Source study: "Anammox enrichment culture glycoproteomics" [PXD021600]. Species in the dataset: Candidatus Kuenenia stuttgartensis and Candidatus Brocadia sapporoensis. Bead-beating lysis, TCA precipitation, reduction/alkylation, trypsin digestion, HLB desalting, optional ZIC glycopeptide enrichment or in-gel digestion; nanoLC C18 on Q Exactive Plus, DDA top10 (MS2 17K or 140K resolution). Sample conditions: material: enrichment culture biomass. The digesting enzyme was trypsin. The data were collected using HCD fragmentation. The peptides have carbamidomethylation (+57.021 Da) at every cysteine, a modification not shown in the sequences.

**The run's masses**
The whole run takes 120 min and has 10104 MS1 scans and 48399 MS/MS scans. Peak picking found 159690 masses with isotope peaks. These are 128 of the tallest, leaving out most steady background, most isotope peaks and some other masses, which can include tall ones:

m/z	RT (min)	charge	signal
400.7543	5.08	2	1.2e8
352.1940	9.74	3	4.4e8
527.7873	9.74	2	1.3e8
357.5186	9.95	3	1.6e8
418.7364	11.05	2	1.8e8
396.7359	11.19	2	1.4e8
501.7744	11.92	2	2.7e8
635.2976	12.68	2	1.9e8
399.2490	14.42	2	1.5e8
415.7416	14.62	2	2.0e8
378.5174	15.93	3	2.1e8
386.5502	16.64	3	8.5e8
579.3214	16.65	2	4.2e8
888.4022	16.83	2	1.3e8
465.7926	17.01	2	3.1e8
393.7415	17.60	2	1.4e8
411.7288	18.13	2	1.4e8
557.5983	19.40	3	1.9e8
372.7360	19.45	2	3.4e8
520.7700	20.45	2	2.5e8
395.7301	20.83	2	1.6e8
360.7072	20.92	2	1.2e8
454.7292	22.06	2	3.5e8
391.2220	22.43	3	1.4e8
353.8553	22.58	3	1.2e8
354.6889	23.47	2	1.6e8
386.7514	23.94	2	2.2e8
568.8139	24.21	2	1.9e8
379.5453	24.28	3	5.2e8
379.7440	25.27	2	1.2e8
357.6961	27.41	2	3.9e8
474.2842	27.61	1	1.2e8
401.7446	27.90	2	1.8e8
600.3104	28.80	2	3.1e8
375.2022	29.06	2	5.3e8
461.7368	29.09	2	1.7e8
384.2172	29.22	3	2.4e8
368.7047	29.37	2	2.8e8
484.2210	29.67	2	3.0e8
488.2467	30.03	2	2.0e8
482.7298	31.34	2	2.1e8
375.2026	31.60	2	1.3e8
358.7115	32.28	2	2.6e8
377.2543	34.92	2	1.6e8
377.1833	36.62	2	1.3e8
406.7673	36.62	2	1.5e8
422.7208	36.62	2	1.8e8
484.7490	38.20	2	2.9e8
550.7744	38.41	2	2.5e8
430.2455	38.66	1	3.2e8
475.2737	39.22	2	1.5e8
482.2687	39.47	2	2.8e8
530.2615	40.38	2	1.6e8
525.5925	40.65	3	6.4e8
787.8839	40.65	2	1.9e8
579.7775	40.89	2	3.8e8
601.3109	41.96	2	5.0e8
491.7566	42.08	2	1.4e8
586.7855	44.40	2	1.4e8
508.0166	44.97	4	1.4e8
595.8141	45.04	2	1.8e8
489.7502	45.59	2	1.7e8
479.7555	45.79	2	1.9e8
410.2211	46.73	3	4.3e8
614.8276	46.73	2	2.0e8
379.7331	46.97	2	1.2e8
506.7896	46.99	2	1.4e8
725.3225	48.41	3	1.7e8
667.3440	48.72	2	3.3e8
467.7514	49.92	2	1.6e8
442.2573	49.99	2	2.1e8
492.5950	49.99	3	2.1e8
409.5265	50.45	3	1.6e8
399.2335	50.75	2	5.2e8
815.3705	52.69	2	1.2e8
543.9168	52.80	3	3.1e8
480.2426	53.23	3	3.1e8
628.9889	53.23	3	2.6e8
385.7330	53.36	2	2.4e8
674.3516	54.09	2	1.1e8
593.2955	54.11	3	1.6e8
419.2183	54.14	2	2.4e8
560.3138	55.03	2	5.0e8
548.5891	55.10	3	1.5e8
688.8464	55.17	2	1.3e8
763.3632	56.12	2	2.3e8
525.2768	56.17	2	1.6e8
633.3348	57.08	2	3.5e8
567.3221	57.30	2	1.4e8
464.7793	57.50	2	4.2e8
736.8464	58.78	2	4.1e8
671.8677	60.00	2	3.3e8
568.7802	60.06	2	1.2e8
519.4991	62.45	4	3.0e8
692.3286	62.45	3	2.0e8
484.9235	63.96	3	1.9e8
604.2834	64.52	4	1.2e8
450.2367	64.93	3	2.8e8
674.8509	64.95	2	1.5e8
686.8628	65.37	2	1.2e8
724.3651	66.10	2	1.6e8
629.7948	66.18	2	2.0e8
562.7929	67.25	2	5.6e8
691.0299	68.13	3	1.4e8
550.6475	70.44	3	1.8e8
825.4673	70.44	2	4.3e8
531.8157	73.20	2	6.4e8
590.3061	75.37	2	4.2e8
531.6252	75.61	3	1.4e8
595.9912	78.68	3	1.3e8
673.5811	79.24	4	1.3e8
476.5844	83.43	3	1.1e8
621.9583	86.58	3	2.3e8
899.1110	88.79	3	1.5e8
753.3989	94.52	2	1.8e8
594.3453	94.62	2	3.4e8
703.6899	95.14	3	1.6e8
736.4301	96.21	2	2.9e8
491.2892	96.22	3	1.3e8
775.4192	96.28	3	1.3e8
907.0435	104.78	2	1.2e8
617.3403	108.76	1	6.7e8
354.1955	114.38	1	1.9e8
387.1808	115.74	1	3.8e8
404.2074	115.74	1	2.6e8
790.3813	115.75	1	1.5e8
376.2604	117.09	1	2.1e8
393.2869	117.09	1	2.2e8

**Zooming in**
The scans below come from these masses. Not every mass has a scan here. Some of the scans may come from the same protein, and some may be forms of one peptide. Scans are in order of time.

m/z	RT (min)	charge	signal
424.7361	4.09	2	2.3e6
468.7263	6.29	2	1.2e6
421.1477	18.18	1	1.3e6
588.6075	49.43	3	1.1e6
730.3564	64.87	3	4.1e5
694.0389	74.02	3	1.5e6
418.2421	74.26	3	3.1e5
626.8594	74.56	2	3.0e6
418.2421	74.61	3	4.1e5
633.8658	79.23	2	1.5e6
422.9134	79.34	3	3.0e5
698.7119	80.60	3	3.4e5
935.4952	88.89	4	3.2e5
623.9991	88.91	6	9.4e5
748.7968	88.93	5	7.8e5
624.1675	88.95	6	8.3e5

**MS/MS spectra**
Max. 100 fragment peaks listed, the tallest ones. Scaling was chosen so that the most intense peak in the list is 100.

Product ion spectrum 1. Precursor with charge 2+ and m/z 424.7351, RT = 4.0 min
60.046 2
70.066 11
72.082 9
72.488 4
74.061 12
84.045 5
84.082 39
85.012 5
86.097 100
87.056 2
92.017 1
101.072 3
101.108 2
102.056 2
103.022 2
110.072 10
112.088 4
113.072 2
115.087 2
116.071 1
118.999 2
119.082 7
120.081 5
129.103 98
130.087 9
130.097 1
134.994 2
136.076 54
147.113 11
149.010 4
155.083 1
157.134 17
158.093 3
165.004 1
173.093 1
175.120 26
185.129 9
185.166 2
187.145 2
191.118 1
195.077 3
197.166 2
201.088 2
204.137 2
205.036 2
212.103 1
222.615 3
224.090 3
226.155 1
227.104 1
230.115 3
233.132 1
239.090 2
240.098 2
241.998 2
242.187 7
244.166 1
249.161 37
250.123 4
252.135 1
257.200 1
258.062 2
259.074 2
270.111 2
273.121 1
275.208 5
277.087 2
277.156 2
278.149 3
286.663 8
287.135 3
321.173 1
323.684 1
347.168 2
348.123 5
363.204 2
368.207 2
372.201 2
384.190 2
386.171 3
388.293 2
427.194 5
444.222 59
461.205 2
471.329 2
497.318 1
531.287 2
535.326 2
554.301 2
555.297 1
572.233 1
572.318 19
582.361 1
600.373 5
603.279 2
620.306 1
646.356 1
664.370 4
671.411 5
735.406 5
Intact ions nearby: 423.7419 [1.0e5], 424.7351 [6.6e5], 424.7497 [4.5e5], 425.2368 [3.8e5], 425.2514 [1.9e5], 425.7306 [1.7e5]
Assignment: YIKPGDR (confidence 0.45)
From: NADP-dependent isopropanol dehydrogenase (adh, Q1Q2Z1, Kuenenia stuttgartiensis), if the peptide is right
Fragment annotation: 175.120 is y1, 347.168 is y3, 444.222 is y4, 222.615 is y4^2, 572.318 is y5, 286.663 is y5^2, 277.156 is b2, 158.093 is y1-NH3, 273.121 is y2-NH3, 427.194 is y4-NH3, 554.301 is y5-H2O, 278.149 is y5-NH3^2, 249.161 is a2, 155.083 is int PG, 226.155 is int KP, 242.187 is int IK, 270.111 is int PGD, 70.066 is imm. P, 84.082 is imm. K-NH3, 86.097 is imm. L/I, 101.108 is imm. K, 112.088 is imm. R-NH3, 136.076 is imm. Y
Apparently also in the isolation window: LAEM(ox)LKK/2 at m/z 424.75, with 147.113 is y1, 185.129 is b2, 275.208 is y2, 388.293 is y3, 461.205 is b4, 535.326 is y4, 664.370 is y5, 735.406 is y6

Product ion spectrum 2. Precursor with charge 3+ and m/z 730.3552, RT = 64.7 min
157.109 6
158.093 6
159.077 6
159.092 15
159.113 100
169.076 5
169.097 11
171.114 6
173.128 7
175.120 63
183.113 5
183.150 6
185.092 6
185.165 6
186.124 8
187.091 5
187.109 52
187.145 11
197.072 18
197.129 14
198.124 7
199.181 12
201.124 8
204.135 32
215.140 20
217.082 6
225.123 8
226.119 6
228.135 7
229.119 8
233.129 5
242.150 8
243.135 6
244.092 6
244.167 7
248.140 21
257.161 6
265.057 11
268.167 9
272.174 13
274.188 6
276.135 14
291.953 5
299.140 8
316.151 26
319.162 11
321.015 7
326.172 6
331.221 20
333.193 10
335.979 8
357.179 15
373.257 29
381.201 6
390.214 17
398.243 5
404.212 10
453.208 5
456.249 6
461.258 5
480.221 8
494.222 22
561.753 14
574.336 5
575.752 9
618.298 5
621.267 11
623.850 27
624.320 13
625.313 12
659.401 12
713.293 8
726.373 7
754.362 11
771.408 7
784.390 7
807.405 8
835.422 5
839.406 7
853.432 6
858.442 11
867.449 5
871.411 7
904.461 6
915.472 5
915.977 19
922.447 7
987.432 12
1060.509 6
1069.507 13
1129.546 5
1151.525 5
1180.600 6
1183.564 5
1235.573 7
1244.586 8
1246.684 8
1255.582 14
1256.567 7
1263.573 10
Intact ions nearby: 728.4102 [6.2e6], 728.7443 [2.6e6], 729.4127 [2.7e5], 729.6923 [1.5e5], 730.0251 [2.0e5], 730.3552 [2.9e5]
Assignment: SVELQ(deam)DTGLGQHSGGM(ox)LAGWK with an M+1 precursor (confidence 0.60); else SVELQDTGLGQHSGGM(ox)LAGWK with an M+2 precursor (confidence 0.20); else SVELQDTGLGQ(deam)HSGGM(ox)LAGWK with an M+1 precursor (confidence 0.05)
Either deamidation, or the instrument picked a heavier isotope.
From: NADP-dependent isopropanol dehydrogenase (adh, Q1Q2Z1, Kuenenia stuttgartiensis)
Fragment annotation, assuming the first: 333.193 is y2, 390.214 is y3, 574.336 is y5, 835.422 is y8, 922.447 is y9, 1244.586 is y12, 187.109 is b2, 316.151 is b3, 1129.546 is b11, 871.411 is y17-H2O^2, 169.097 is b2-H2O, 159.113 is a2, 228.135 is int GLG, 242.150 is int LAG, 159.092 is imm. W

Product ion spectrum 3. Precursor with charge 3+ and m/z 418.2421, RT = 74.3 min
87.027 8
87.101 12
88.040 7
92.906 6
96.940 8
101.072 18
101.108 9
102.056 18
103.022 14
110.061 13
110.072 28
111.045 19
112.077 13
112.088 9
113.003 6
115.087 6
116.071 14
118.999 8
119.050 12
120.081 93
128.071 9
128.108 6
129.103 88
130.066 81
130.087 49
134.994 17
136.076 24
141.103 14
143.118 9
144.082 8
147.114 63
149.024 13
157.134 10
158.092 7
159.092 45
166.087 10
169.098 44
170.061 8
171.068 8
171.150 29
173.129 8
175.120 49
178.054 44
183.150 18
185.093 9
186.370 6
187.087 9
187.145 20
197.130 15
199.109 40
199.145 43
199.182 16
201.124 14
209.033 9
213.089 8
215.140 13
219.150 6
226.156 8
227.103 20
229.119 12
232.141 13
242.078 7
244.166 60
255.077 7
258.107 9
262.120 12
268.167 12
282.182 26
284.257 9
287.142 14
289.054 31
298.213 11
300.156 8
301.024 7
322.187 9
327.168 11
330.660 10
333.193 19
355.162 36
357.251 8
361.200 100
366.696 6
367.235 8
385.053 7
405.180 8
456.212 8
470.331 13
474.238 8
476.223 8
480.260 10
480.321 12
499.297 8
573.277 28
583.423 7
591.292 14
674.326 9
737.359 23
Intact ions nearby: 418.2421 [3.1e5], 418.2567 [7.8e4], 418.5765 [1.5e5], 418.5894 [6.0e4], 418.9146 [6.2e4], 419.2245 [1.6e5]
Assignment: VVVPAITPDWR (confidence 0.99)
From: NADP-dependent isopropanol dehydrogenase (adh, Q1Q2Z1, Kuenenia stuttgartiensis)
Fragment annotation: 175.120 is y1, 361.200 is y2, 476.223 is y3, 573.277 is y4, 287.142 is y4^2, 674.326 is y5, 199.145 is b2, 298.213 is b3, 158.092 is y1-NH3, 171.150 is a2, 88.040 is imm. D, 112.088 is imm. R-NH3, 159.092 is imm. W

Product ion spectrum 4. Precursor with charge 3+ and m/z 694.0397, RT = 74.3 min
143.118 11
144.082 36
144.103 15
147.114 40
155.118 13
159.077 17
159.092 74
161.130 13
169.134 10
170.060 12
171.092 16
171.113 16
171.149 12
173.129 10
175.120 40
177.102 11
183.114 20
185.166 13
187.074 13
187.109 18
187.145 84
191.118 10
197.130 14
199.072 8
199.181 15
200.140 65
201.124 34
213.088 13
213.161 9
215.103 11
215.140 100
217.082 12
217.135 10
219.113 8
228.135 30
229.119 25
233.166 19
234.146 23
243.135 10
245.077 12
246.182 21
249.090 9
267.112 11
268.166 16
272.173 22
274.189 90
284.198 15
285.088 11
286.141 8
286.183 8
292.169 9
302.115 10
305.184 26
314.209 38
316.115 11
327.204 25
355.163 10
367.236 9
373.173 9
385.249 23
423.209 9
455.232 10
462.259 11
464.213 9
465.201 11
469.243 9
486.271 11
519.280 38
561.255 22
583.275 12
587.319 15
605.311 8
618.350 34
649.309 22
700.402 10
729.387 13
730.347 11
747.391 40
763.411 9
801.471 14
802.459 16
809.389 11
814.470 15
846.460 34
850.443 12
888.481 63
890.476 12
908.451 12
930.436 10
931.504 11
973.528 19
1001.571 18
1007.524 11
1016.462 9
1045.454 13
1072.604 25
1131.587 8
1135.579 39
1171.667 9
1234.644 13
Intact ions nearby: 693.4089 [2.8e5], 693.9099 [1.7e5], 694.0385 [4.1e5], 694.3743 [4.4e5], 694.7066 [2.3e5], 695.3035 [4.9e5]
Assignment: NLVLGHESVGEVVEVGSEVK (confidence 0.99)
From: NADP-dependent isopropanol dehydrogenase (adh, Q1Q2Z1, Kuenenia stuttgartiensis)
Fragment annotation: 147.114 is y1, 246.182 is y2, 462.259 is y4, 519.280 is y5, 618.350 is y6, 747.391 is y7, 846.460 is y8, 1131.587 is y11, 228.135 is b2, 327.204 is b3, 763.411 is b7, 850.443 is b8, 1135.579 is b11, 1234.644 is b12, 729.387 is y7-H2O, 931.504 is b9-H2O, 200.140 is a2, 286.141 is int VGE, 373.173 is int ESVG

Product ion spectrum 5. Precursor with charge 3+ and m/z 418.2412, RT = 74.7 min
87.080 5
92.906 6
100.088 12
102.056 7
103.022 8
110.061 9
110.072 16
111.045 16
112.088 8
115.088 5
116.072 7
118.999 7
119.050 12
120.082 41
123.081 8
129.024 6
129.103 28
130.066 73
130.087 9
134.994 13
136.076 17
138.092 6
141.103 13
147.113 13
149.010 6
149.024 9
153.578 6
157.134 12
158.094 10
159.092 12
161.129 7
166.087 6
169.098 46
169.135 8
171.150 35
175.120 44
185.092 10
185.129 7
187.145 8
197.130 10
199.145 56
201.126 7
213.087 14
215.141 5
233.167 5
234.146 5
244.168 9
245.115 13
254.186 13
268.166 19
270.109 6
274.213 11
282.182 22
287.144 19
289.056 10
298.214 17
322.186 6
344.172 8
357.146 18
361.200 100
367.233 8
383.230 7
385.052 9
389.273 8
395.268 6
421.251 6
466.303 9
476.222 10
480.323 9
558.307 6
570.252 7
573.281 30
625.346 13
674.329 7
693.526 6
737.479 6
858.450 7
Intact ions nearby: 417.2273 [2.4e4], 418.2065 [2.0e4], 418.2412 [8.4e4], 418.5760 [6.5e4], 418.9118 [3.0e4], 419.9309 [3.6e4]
The same precursor as scan 3 and at about the same time. Shared peaks include scan 3's b2, b3, y1, y2, y3, y4, y4^2 and y5.
Assignment: VVVPAITPDWR (confidence 0.99)
From: NADP-dependent isopropanol dehydrogenase (adh, Q1Q2Z1, Kuenenia stuttgartiensis)
Fragment annotation: 175.120 is y1, 361.200 is y2, 476.222 is y3, 573.281 is y4, 287.144 is y4^2, 674.329 is y5, 858.450 is y7, 199.145 is b2, 298.214 is b3, 395.268 is b4, 466.303 is b5, 158.094 is y1-NH3, 344.172 is y2-NH3, 171.150 is a2, 268.166 is int VPA, 282.182 is int PAI, 367.233 is int VVPA, 383.230 is int PAIT, 112.088 is imm. R-NH3, 159.092 is imm. W

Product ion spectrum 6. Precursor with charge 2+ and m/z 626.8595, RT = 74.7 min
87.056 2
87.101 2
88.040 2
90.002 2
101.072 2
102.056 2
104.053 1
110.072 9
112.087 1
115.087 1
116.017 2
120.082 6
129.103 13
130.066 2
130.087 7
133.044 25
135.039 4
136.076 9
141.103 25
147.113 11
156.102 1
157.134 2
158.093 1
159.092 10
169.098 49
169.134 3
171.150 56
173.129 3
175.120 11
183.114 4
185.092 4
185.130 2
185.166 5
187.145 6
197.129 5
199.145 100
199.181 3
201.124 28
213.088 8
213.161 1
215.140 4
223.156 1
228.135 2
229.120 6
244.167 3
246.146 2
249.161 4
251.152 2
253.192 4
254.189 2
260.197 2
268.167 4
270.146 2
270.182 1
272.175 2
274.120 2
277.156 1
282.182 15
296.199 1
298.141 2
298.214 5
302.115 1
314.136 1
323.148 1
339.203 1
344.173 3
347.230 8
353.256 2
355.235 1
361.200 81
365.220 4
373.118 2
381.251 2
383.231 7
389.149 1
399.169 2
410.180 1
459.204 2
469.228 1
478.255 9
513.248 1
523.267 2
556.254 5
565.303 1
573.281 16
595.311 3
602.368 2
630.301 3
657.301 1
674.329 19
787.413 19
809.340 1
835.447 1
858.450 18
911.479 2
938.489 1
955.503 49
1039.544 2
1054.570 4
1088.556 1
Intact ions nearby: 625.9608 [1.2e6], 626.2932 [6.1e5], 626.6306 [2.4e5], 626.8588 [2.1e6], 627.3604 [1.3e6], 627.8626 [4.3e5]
Same neutral mass as scan 3, in a different charge state and at about the same time. Recurring here: that scan's b2, b3, y1, y2, y4 and y5.
Assignment: VVVPAITPDWR (confidence 0.99)
From: NADP-dependent isopropanol dehydrogenase (adh, Q1Q2Z1, Kuenenia stuttgartiensis)
Fragment annotation: 175.120 is y1, 361.200 is y2, 573.281 is y4, 674.329 is y5, 787.413 is y6, 858.450 is y7, 955.503 is y8, 478.255 is y8^2, 1054.570 is y9, 199.145 is b2, 298.214 is b3, 158.093 is y1-NH3, 344.173 is y2-NH3, 459.204 is y3-NH3, 556.254 is y4-NH3, 657.301 is y5-NH3, 171.150 is a2, 141.103 is int PA-CO, 157.134 is int AI-CO, 169.098 is int PA, 169.134 is int VP-CO, 185.092 is int PD-CO, 185.130 is int AI, 187.145 is int IT-CO, 197.129 is int VP, 213.088 is int PD, 215.140 is int IT, 268.167 is int VPA, 274.120 is int DW-CO, 282.182 is int PAI, 296.199 is int VVP, 302.115 is int DW, 314.136 is int TPD, 381.251 is int VPAI, 383.231 is int PAIT, 399.169 is int PDW, 595.311 is int PAITPD, 88.040 is imm. D, 112.087 is imm. R-NH3, 159.092 is imm. W

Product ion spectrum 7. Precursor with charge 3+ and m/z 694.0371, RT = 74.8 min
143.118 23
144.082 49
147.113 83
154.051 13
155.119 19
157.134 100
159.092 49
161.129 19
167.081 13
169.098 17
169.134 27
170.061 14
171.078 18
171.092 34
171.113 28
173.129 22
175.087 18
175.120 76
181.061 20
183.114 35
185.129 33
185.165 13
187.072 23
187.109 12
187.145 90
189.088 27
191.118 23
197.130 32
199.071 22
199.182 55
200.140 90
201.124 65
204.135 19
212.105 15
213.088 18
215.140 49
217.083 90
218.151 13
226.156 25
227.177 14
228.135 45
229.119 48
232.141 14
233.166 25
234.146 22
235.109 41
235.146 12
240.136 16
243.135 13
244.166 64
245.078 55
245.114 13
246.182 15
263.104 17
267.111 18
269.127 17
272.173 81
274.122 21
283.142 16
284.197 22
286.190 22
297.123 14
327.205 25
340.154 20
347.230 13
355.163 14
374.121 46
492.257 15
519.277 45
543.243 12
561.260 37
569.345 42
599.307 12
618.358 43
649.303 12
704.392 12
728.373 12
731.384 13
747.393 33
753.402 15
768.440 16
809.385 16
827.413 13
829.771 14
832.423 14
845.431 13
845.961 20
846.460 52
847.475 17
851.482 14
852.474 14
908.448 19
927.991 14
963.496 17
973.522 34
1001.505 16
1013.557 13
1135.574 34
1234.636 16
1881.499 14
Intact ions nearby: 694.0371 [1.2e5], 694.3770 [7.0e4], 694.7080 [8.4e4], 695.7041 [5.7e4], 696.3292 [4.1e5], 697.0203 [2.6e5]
Same precursor as scan 4 and at about the same time. Recurring here: scan 4's b11, b12, y1, y2, y5, y6, y7 and y8.
Assignment: NLVLGHESVGEVVEVGSEVK (confidence 0.90)
From: NADP-dependent isopropanol dehydrogenase (adh, Q1Q2Z1, Kuenenia stuttgartiensis)
Fragment annotation: 147.113 is y1, 246.182 is y2, 519.277 is y5, 618.358 is y6, 747.393 is y7, 846.460 is y8, 228.135 is b2, 327.205 is b3, 1135.574 is b11, 1234.636 is b12, 832.423 is b8-H2O, 200.140 is a2

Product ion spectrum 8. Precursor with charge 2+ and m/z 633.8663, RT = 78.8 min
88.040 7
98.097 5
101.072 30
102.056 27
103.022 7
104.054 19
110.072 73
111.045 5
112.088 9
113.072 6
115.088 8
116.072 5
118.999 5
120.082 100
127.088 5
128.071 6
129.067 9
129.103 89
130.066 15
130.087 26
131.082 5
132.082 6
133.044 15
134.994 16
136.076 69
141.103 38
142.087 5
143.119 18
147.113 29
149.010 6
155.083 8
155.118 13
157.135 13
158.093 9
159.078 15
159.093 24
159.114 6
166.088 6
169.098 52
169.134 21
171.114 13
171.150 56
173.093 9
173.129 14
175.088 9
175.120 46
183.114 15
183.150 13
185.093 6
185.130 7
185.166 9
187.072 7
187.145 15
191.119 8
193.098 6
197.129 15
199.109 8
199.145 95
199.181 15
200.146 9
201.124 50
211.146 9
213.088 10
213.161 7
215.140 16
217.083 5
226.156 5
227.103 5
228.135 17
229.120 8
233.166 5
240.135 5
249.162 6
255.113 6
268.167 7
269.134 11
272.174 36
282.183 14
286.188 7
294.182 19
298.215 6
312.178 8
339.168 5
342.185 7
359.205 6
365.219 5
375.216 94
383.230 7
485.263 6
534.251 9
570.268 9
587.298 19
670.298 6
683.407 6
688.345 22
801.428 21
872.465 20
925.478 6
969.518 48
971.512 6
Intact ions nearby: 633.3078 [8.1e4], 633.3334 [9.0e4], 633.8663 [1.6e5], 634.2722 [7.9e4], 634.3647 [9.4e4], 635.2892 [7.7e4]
Assignment: VVVPAITPD(me)WR (confidence 0.25); else VVVPAITPDWR(me) (confidence 0.10)
Positional isomers that this scan does not fully resolve.
From: NADP-dependent isopropanol dehydrogenase (adh, Q1Q2Z1, Kuenenia stuttgartiensis), if the peptide is right
Fragment annotation, assuming the first: 175.120 is y1, 587.298 is y4, 688.345 is y5, 801.428 is y6, 872.465 is y7, 969.518 is y8, 485.263 is y8^2, 199.145 is b2, 298.215 is b3, 158.093 is y1-NH3, 570.268 is y4-NH3, 171.150 is a2, 268.167 is int VPA, 282.183 is int PAI, 383.230 is int PAIT, 112.088 is imm. R-NH3, 159.093 is imm. W, 200.146 is b2 isotope

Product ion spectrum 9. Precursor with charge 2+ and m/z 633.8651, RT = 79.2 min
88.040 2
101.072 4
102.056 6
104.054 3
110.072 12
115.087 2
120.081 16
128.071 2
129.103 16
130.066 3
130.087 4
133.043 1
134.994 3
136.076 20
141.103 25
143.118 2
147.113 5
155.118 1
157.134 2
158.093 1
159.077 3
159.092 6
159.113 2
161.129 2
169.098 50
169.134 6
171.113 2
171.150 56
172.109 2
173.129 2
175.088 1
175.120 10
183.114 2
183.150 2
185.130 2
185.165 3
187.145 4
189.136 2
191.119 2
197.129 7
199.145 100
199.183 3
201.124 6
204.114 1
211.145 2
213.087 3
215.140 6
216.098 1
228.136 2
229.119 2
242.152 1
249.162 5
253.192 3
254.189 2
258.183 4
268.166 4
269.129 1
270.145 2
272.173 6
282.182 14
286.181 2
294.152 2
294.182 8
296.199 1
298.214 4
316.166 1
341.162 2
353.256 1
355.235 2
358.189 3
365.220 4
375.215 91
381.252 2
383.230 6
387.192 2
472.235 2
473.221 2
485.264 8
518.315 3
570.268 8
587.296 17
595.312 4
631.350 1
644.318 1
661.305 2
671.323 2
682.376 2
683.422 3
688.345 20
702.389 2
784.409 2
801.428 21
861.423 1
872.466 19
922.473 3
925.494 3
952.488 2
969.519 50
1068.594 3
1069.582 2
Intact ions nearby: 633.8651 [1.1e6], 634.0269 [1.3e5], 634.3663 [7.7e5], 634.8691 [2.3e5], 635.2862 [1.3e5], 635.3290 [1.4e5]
Relative to scan 3, this peptide measures about 14.01 Da heavier. The peaks in common include scan 3's b2 and b3. Moved by the same mass: scan 3's y1 to 189.136, y2 to 375.215, y4 to 587.296, y5 to 688.345.
Assignment: VVVPAITPDWR(me) (confidence 0.85)
From: NADP-dependent isopropanol dehydrogenase (adh, Q1Q2Z1, Kuenenia stuttgartiensis)
Fragment annotation: 189.136 is y1, 375.215 is y2, 587.296 is y4, 688.345 is y5, 801.428 is y6, 872.466 is y7, 969.519 is y8, 485.264 is y8^2, 1068.594 is y9, 199.145 is b2, 298.214 is b3, 172.109 is y1-NH3, 358.189 is y2-NH3, 472.235 is y3-H2O, 473.221 is y3-NH3, 570.268 is y4-NH3, 671.323 is y5-NH3, 784.409 is y6-NH3, 952.488 is y8-NH3, 171.150 is a2, 141.103 is int PA-CO, 157.134 is int AI-CO, 169.098 is int PA, 169.134 is int VP-CO, 185.130 is int AI, 187.145 is int IT-CO, 197.129 is int VP, 213.087 is int PD, 215.140 is int IT, 268.166 is int VPA, 282.182 is int PAI, 296.199 is int VVP, 381.252 is int VPAI, 383.230 is int PAIT, 595.312 is int PAITPD, 88.040 is imm. D, 159.092 is imm. W

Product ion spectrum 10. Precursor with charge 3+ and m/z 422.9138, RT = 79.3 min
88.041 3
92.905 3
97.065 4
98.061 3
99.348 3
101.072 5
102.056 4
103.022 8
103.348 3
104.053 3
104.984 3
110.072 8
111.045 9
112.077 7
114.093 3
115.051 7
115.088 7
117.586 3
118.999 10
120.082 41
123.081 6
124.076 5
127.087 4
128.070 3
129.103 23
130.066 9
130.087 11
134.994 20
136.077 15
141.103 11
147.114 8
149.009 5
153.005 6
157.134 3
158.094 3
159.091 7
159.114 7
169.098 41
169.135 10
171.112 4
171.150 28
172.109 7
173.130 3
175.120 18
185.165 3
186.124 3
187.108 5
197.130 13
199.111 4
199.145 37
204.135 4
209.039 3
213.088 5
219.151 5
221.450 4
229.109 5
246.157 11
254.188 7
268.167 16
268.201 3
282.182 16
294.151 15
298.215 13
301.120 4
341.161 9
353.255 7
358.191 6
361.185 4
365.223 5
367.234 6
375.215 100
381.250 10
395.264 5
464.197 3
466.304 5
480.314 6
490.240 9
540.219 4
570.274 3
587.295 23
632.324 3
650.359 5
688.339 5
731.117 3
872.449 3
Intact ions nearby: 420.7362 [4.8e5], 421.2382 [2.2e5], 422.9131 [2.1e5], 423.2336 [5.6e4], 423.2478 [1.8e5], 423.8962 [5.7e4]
Assignment: VVVPAITPDWR(me) (confidence 0.35)
From: NADP-dependent isopropanol dehydrogenase (adh, Q1Q2Z1, Kuenenia stuttgartiensis), if the peptide is right
Fragment annotation: 375.215 is y2, 490.240 is y3, 587.295 is y4, 294.151 is y4^2, 688.339 is y5, 872.449 is y7, 199.145 is b2, 298.215 is b3, 395.264 is b4, 466.304 is b5, 172.109 is y1-NH3, 358.191 is y2-NH3, 570.274 is y4-NH3, 171.150 is a2, 268.167 is int VPA, 282.182 is int PAI, 367.234 is int VVPA, 381.250 is int VPAI, 88.041 is imm. D, 159.091 is imm. W

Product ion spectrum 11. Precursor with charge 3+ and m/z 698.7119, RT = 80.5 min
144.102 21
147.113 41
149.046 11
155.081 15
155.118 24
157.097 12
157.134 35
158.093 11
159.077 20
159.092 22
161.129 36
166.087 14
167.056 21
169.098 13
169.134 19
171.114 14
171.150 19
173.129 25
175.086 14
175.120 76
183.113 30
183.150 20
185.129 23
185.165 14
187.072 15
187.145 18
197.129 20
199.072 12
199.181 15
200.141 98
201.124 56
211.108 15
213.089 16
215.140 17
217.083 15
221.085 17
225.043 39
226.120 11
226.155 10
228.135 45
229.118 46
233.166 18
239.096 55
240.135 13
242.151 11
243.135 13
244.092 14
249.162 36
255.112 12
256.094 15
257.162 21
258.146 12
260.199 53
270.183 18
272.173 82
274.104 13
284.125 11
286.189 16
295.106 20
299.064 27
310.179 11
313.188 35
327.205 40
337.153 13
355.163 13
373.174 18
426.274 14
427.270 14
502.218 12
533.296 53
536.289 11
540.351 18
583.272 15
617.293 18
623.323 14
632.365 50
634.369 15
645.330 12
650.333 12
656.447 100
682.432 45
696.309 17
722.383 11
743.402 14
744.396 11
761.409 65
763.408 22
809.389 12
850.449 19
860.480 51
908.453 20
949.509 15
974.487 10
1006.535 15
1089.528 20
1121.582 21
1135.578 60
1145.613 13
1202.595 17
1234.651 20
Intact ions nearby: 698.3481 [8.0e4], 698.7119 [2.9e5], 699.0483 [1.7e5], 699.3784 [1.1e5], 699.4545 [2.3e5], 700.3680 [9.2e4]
Relative to scan 4, this peptide measures about 14.02 Da heavier. The peaks in common include that scan's b2, b3, b7, b8, b11 and b12. Moved by the same mass: scan 4's y1 to 161.129, y2 to 260.199, y5 to 533.296, y6 to 632.365, y7 to 761.409.
Assignment: NLVLGHESVGEVVEVGSEVK(me) (confidence 0.75); else NLVLGHESVGEVVEVGSE(me)VK (confidence 0.10)
Positional isomers that this scan does not fully resolve.
From: NADP-dependent isopropanol dehydrogenase (adh, Q1Q2Z1, Kuenenia stuttgartiensis)
Fragment annotation, assuming the first: 161.129 is y1, 260.199 is y2, 533.296 is y5, 632.365 is y6, 761.409 is y7, 860.480 is y8, 1145.613 is y11, 228.135 is b2, 327.205 is b3, 634.369 is b6, 763.408 is b7, 850.449 is b8, 949.509 is b9, 1006.535 is b10, 1135.578 is b11, 1234.651 is b12, 144.102 is y1-NH3, 258.146 is y5-H2O^2, 743.402 is y7-H2O, 536.289 is y10-NH3^2, 211.108 is b2-NH3, 310.179 is b3-NH3, 200.141 is a2, 256.094 is int GSE-H2O, 270.183 is int VLG, 274.104 is int GSE, 373.174 is int ESVG

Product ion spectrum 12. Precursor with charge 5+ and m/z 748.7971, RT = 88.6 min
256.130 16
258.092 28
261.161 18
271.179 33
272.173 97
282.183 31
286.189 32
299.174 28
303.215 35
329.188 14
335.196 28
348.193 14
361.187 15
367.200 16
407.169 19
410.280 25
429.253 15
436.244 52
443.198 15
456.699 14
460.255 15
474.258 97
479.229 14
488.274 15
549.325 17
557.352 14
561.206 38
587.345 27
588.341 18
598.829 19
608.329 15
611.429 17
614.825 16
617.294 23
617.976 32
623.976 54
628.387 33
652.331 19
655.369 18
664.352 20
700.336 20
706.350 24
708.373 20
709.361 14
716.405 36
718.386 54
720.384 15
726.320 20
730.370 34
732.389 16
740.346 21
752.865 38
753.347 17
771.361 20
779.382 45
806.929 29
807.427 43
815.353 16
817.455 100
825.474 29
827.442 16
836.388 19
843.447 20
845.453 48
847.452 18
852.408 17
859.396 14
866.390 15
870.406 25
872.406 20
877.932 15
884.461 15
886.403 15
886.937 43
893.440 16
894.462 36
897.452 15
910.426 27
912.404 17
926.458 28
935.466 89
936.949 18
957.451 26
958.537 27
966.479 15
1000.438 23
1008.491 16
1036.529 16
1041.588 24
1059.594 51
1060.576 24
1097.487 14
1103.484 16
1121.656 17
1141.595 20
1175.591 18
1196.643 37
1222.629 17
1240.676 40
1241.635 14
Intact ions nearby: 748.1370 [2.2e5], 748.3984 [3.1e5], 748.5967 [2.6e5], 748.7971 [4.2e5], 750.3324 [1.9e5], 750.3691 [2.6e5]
Assignment: EKPVAGPYDAIVKPIAFAPCTSDIHTIEGAIGDRK with an M+3 precursor (confidence 0.90)
From: NADP-dependent isopropanol dehydrogenase (adh, Q1Q2Z1, Kuenenia stuttgartiensis)
Fragment annotation: 303.215 is y2, 588.341 is y5, 716.405 is y7, 845.453 is y8, 958.537 is y9, 1059.594 is y10, 1196.643 is y11, 598.829 is y11^2, 655.369 is y12^2, 806.929 is y15^2, 886.937 is y16^2, 935.466 is y17^2, 623.976 is y17^3, 957.451 is b9, 479.229 is b9^2, 1141.595 is b11, 1240.676 is b12, 825.474 is b16^2, 286.189 is y2-NH3, 827.442 is y8-H2O, 1041.588 is y10-H2O, 877.932 is y16-H2O^2, 926.458 is y17-H2O^2, 1222.629 is b12-H2O, 282.183 is int PIA, 299.174 is int GAIG, 410.280 is int KPIA, 429.253 is int PIAF, 807.427 is y15^2 isotope

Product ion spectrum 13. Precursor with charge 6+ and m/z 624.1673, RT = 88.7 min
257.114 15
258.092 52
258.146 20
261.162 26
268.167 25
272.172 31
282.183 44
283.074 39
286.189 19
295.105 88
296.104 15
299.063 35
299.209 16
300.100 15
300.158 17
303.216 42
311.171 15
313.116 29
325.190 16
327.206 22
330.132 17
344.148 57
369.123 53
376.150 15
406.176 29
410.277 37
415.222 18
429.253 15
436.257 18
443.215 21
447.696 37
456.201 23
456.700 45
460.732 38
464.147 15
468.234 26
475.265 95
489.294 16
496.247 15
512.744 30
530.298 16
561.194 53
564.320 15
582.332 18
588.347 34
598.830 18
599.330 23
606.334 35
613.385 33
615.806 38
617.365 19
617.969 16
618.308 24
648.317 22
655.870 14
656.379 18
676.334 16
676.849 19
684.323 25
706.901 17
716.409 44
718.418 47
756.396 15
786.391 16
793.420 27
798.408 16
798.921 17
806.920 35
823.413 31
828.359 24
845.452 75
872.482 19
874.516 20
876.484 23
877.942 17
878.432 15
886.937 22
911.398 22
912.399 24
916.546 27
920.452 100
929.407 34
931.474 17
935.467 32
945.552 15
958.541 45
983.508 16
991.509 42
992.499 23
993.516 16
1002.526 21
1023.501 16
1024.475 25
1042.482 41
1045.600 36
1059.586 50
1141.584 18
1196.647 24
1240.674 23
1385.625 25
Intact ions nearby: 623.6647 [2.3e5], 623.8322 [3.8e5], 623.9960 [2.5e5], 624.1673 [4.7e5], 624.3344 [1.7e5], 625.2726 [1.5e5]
Assignment: EKPVAGPYDAIVKPIAFAPCTSDIHTIEGAIGDRK with an M+3 precursor (confidence 0.90)
From: NADP-dependent isopropanol dehydrogenase (adh, Q1Q2Z1, Kuenenia stuttgartiensis)
Fragment annotation: 303.216 is y2, 475.265 is y4, 588.347 is y5, 716.409 is y7, 845.452 is y8, 958.541 is y9, 1059.586 is y10, 530.298 is y10^2, 1196.647 is y11, 598.830 is y11^2, 756.396 is y14^2, 806.920 is y15^2, 886.937 is y16^2, 935.467 is y17^2, 258.146 is b2, 582.332 is b6, 1141.584 is b11, 1240.674 is b12, 286.189 is y2-NH3, 798.408 is y15-NH3^2, 877.942 is y16-H2O^2, 878.432 is y16-NH3^2, 436.257 is b4-H2O, 564.320 is b6-H2O, 327.206 is a3, 268.167 is int PVA, 282.183 is int PIA, 300.158 is int DAI, 325.190 is int PVAG, 376.150 is int PYD, 410.277 is int KPIA, 429.253 is int PIAF, 464.147 is int CTSD, 599.330 is y11^2 isotope

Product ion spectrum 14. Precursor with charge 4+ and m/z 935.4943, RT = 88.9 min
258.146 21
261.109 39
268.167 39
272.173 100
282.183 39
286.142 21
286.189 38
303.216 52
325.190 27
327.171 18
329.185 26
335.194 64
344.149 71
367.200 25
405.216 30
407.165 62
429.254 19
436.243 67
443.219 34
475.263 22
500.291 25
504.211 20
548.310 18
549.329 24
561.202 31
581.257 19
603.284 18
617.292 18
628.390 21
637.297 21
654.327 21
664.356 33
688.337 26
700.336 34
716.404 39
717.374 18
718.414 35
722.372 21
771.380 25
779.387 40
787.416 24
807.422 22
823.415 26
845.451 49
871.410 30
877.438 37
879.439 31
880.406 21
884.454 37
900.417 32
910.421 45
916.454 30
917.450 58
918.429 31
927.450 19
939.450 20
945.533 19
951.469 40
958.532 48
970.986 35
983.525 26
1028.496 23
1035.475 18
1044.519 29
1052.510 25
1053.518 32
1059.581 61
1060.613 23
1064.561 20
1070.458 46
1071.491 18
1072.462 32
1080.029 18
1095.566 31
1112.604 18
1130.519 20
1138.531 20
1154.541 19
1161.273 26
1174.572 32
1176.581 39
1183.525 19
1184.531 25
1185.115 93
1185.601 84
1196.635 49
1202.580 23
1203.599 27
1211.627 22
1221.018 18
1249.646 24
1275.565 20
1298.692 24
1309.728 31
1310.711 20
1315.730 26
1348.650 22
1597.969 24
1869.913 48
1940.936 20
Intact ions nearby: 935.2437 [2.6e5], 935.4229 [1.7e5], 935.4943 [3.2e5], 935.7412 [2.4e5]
Assignment: EKPVAGPYDAIVKPIAFAPCTSDIHTIEGAIGDRK with an M+2 precursor (confidence 0.90)
From: NADP-dependent isopropanol dehydrogenase (adh, Q1Q2Z1, Kuenenia stuttgartiensis)
Fragment annotation: 303.216 is y2, 475.263 is y4, 716.404 is y7, 845.451 is y8, 958.532 is y9, 1059.581 is y10, 1196.635 is y11, 1309.728 is y12, 1869.913 is y17, 1940.936 is y18, 970.986 is y18^2, 1044.519 is y19^2, 1080.029 is y20^2, 1185.115 is y22^2, 1298.692 is y24^2, 258.146 is b2, 1028.496 is b10, 286.189 is y2-NH3, 1176.581 is y22-NH3^2, 939.450 is b9-H2O, 268.167 is int PVA, 282.183 is int PIA, 286.142 is int IGD, 325.190 is int PVAG, 500.291 is int PIAFA, 561.202 is int PCTSD

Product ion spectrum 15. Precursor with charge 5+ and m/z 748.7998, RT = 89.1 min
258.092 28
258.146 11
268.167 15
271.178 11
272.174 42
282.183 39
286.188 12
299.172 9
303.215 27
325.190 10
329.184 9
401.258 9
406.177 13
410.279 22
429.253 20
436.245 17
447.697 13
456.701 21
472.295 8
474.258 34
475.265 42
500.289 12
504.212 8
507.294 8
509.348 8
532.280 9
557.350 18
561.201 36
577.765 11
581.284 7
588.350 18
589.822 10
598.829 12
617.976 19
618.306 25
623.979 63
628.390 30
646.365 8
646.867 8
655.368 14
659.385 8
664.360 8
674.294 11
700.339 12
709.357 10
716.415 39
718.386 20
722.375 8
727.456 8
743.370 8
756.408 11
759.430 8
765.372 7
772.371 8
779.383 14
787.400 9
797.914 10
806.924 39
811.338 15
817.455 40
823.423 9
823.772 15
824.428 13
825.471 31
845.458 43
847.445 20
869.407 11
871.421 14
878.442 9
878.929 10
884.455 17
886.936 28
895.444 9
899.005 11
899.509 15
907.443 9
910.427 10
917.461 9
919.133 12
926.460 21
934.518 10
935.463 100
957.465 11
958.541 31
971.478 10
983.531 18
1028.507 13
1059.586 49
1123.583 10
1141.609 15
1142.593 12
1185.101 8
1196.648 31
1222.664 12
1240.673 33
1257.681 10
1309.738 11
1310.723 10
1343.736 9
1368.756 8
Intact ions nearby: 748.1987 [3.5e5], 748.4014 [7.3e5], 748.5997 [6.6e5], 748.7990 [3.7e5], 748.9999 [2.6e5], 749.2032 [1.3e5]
Assignment: EKPVAGPYDAIVKPIAFAPCTSDIHTIEGAIGDRK with an M+3 precursor (confidence 0.99)
From: NADP-dependent isopropanol dehydrogenase (adh, Q1Q2Z1, Kuenenia stuttgartiensis)
Fragment annotation: 303.215 is y2, 475.265 is y4, 588.350 is y5, 659.385 is y6, 716.415 is y7, 845.458 is y8, 958.541 is y9, 1059.586 is y10, 1196.648 is y11, 598.829 is y11^2, 1309.738 is y12, 655.368 is y12^2, 756.408 is y14^2, 806.924 is y15^2, 886.936 is y16^2, 935.463 is y17^2, 623.979 is y17^3, 1185.101 is y22^2, 258.146 is b2, 957.465 is b9, 1028.507 is b10, 1141.609 is b11, 1240.673 is b12, 1368.756 is b13, 825.471 is b16^2, 899.005 is b17^2, 934.518 is b18^2, 286.188 is y2-NH3, 589.822 is y11-H2O^2, 646.365 is y12-H2O^2, 646.867 is y12-NH3^2, 797.914 is y15-H2O^2, 878.442 is y16-NH3^2, 926.460 is y17-H2O^2, 507.294 is b5-H2O, 824.428 is b8-H2O, 1123.583 is b11-H2O, 1222.664 is b12-H2O, 258.092 is int PC, 268.167 is int PVA, 282.183 is int PIA, 299.172 is int GAIG, 325.190 is int PVAG, 410.279 is int KPIA, 429.253 is int PIAF, 500.289 is int PIAFA, 561.201 is int PCTSD, 899.509 is b17^2 isotope

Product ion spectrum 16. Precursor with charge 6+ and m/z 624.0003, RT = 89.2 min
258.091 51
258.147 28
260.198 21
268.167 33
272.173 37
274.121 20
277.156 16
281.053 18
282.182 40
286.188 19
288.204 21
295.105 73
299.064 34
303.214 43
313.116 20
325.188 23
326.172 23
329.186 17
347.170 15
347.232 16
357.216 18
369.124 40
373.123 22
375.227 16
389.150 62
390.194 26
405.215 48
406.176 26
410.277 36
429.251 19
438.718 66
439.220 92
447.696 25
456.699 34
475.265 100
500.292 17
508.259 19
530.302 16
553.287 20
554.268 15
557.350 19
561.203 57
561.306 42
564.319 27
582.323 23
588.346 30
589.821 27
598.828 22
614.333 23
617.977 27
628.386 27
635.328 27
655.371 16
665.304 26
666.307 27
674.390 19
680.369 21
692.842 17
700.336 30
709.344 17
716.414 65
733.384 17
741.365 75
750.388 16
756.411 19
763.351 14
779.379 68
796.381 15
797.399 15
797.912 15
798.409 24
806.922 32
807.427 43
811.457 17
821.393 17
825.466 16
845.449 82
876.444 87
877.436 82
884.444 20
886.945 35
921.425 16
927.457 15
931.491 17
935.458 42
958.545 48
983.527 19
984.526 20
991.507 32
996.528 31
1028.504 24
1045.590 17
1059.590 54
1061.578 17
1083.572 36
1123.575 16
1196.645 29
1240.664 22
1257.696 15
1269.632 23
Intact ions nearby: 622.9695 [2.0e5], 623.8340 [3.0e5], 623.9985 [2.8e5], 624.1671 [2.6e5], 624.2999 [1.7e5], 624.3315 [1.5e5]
Assignment: EKPVAGPYDAIVKPIAFAPCTSDIHTIEGAIGDRK with an M+2 precursor (confidence 0.99)
From: NADP-dependent isopropanol dehydrogenase (adh, Q1Q2Z1, Kuenenia stuttgartiensis)
Fragment annotation: 303.214 is y2, 475.265 is y4, 588.346 is y5, 716.414 is y7, 845.449 is y8, 958.545 is y9, 1059.590 is y10, 530.302 is y10^2, 1196.645 is y11, 598.828 is y11^2, 655.371 is y12^2, 756.411 is y14^2, 806.922 is y15^2, 886.945 is y16^2, 935.458 is y17^2, 258.147 is b2, 582.323 is b6, 1028.504 is b10, 1240.664 is b12, 825.466 is b16^2, 286.188 is y2-NH3, 589.821 is y11-H2O^2, 797.912 is y15-H2O^2, 798.409 is y15-NH3^2, 564.319 is b6-H2O, 1123.575 is b11-H2O, 268.167 is int PVA, 282.182 is int PIA, 325.188 is int PVAG, 410.277 is int KPIA, 429.251 is int PIAF, 500.292 is int PIAFA, 561.203 is int PCTSD, 807.427 is y15^2 isotope

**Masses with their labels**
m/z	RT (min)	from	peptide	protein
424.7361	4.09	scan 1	YIKPGDR (only a guess)	adh, if the peptide is right
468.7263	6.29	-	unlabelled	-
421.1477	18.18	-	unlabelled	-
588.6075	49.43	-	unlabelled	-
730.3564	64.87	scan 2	SVELQ(deam)DTGLGQHSGGM(ox)LAGWK with an M+1 precursor (uncertain)	adh
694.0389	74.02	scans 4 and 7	NLVLGHESVGEVVEVGSEVK	adh
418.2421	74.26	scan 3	VVVPAITPDWR	adh
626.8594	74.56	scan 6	VVVPAITPDWR	adh
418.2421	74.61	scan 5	VVVPAITPDWR	adh
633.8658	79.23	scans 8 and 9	VVVPAITPDWR(me)	adh
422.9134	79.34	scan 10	VVVPAITPDWR(me) (only a guess)	adh, if the peptide is right
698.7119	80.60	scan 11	NLVLGHESVGEVVEVGSEVK(me) (site uncertain)	adh
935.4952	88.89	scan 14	EKPVAGPYDAIVKPIAFAPCTSDIHTIEGAIGDRK with an M+2 precursor	adh
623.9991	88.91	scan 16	EKPVAGPYDAIVKPIAFAPCTSDIHTIEGAIGDRK with an M+2 precursor	adh
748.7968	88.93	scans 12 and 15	EKPVAGPYDAIVKPIAFAPCTSDIHTIEGAIGDRK with an M+3 precursor	adh
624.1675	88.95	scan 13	EKPVAGPYDAIVKPIAFAPCTSDIHTIEGAIGDRK with an M+3 precursor	adh

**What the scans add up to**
- Scans 2, 3, 4, 5, 6, 7, 9, 11, 12, 13, 14, 15 and 16: 4 peptides of NADP-dependent isopropanol dehydrogenase (adh, Q1Q2Z1, Kuenenia stuttgartiensis). These scans cover residues 18-72 and 80-111 of its 352 residues. Scans 1, 8 and 10 may belong here too.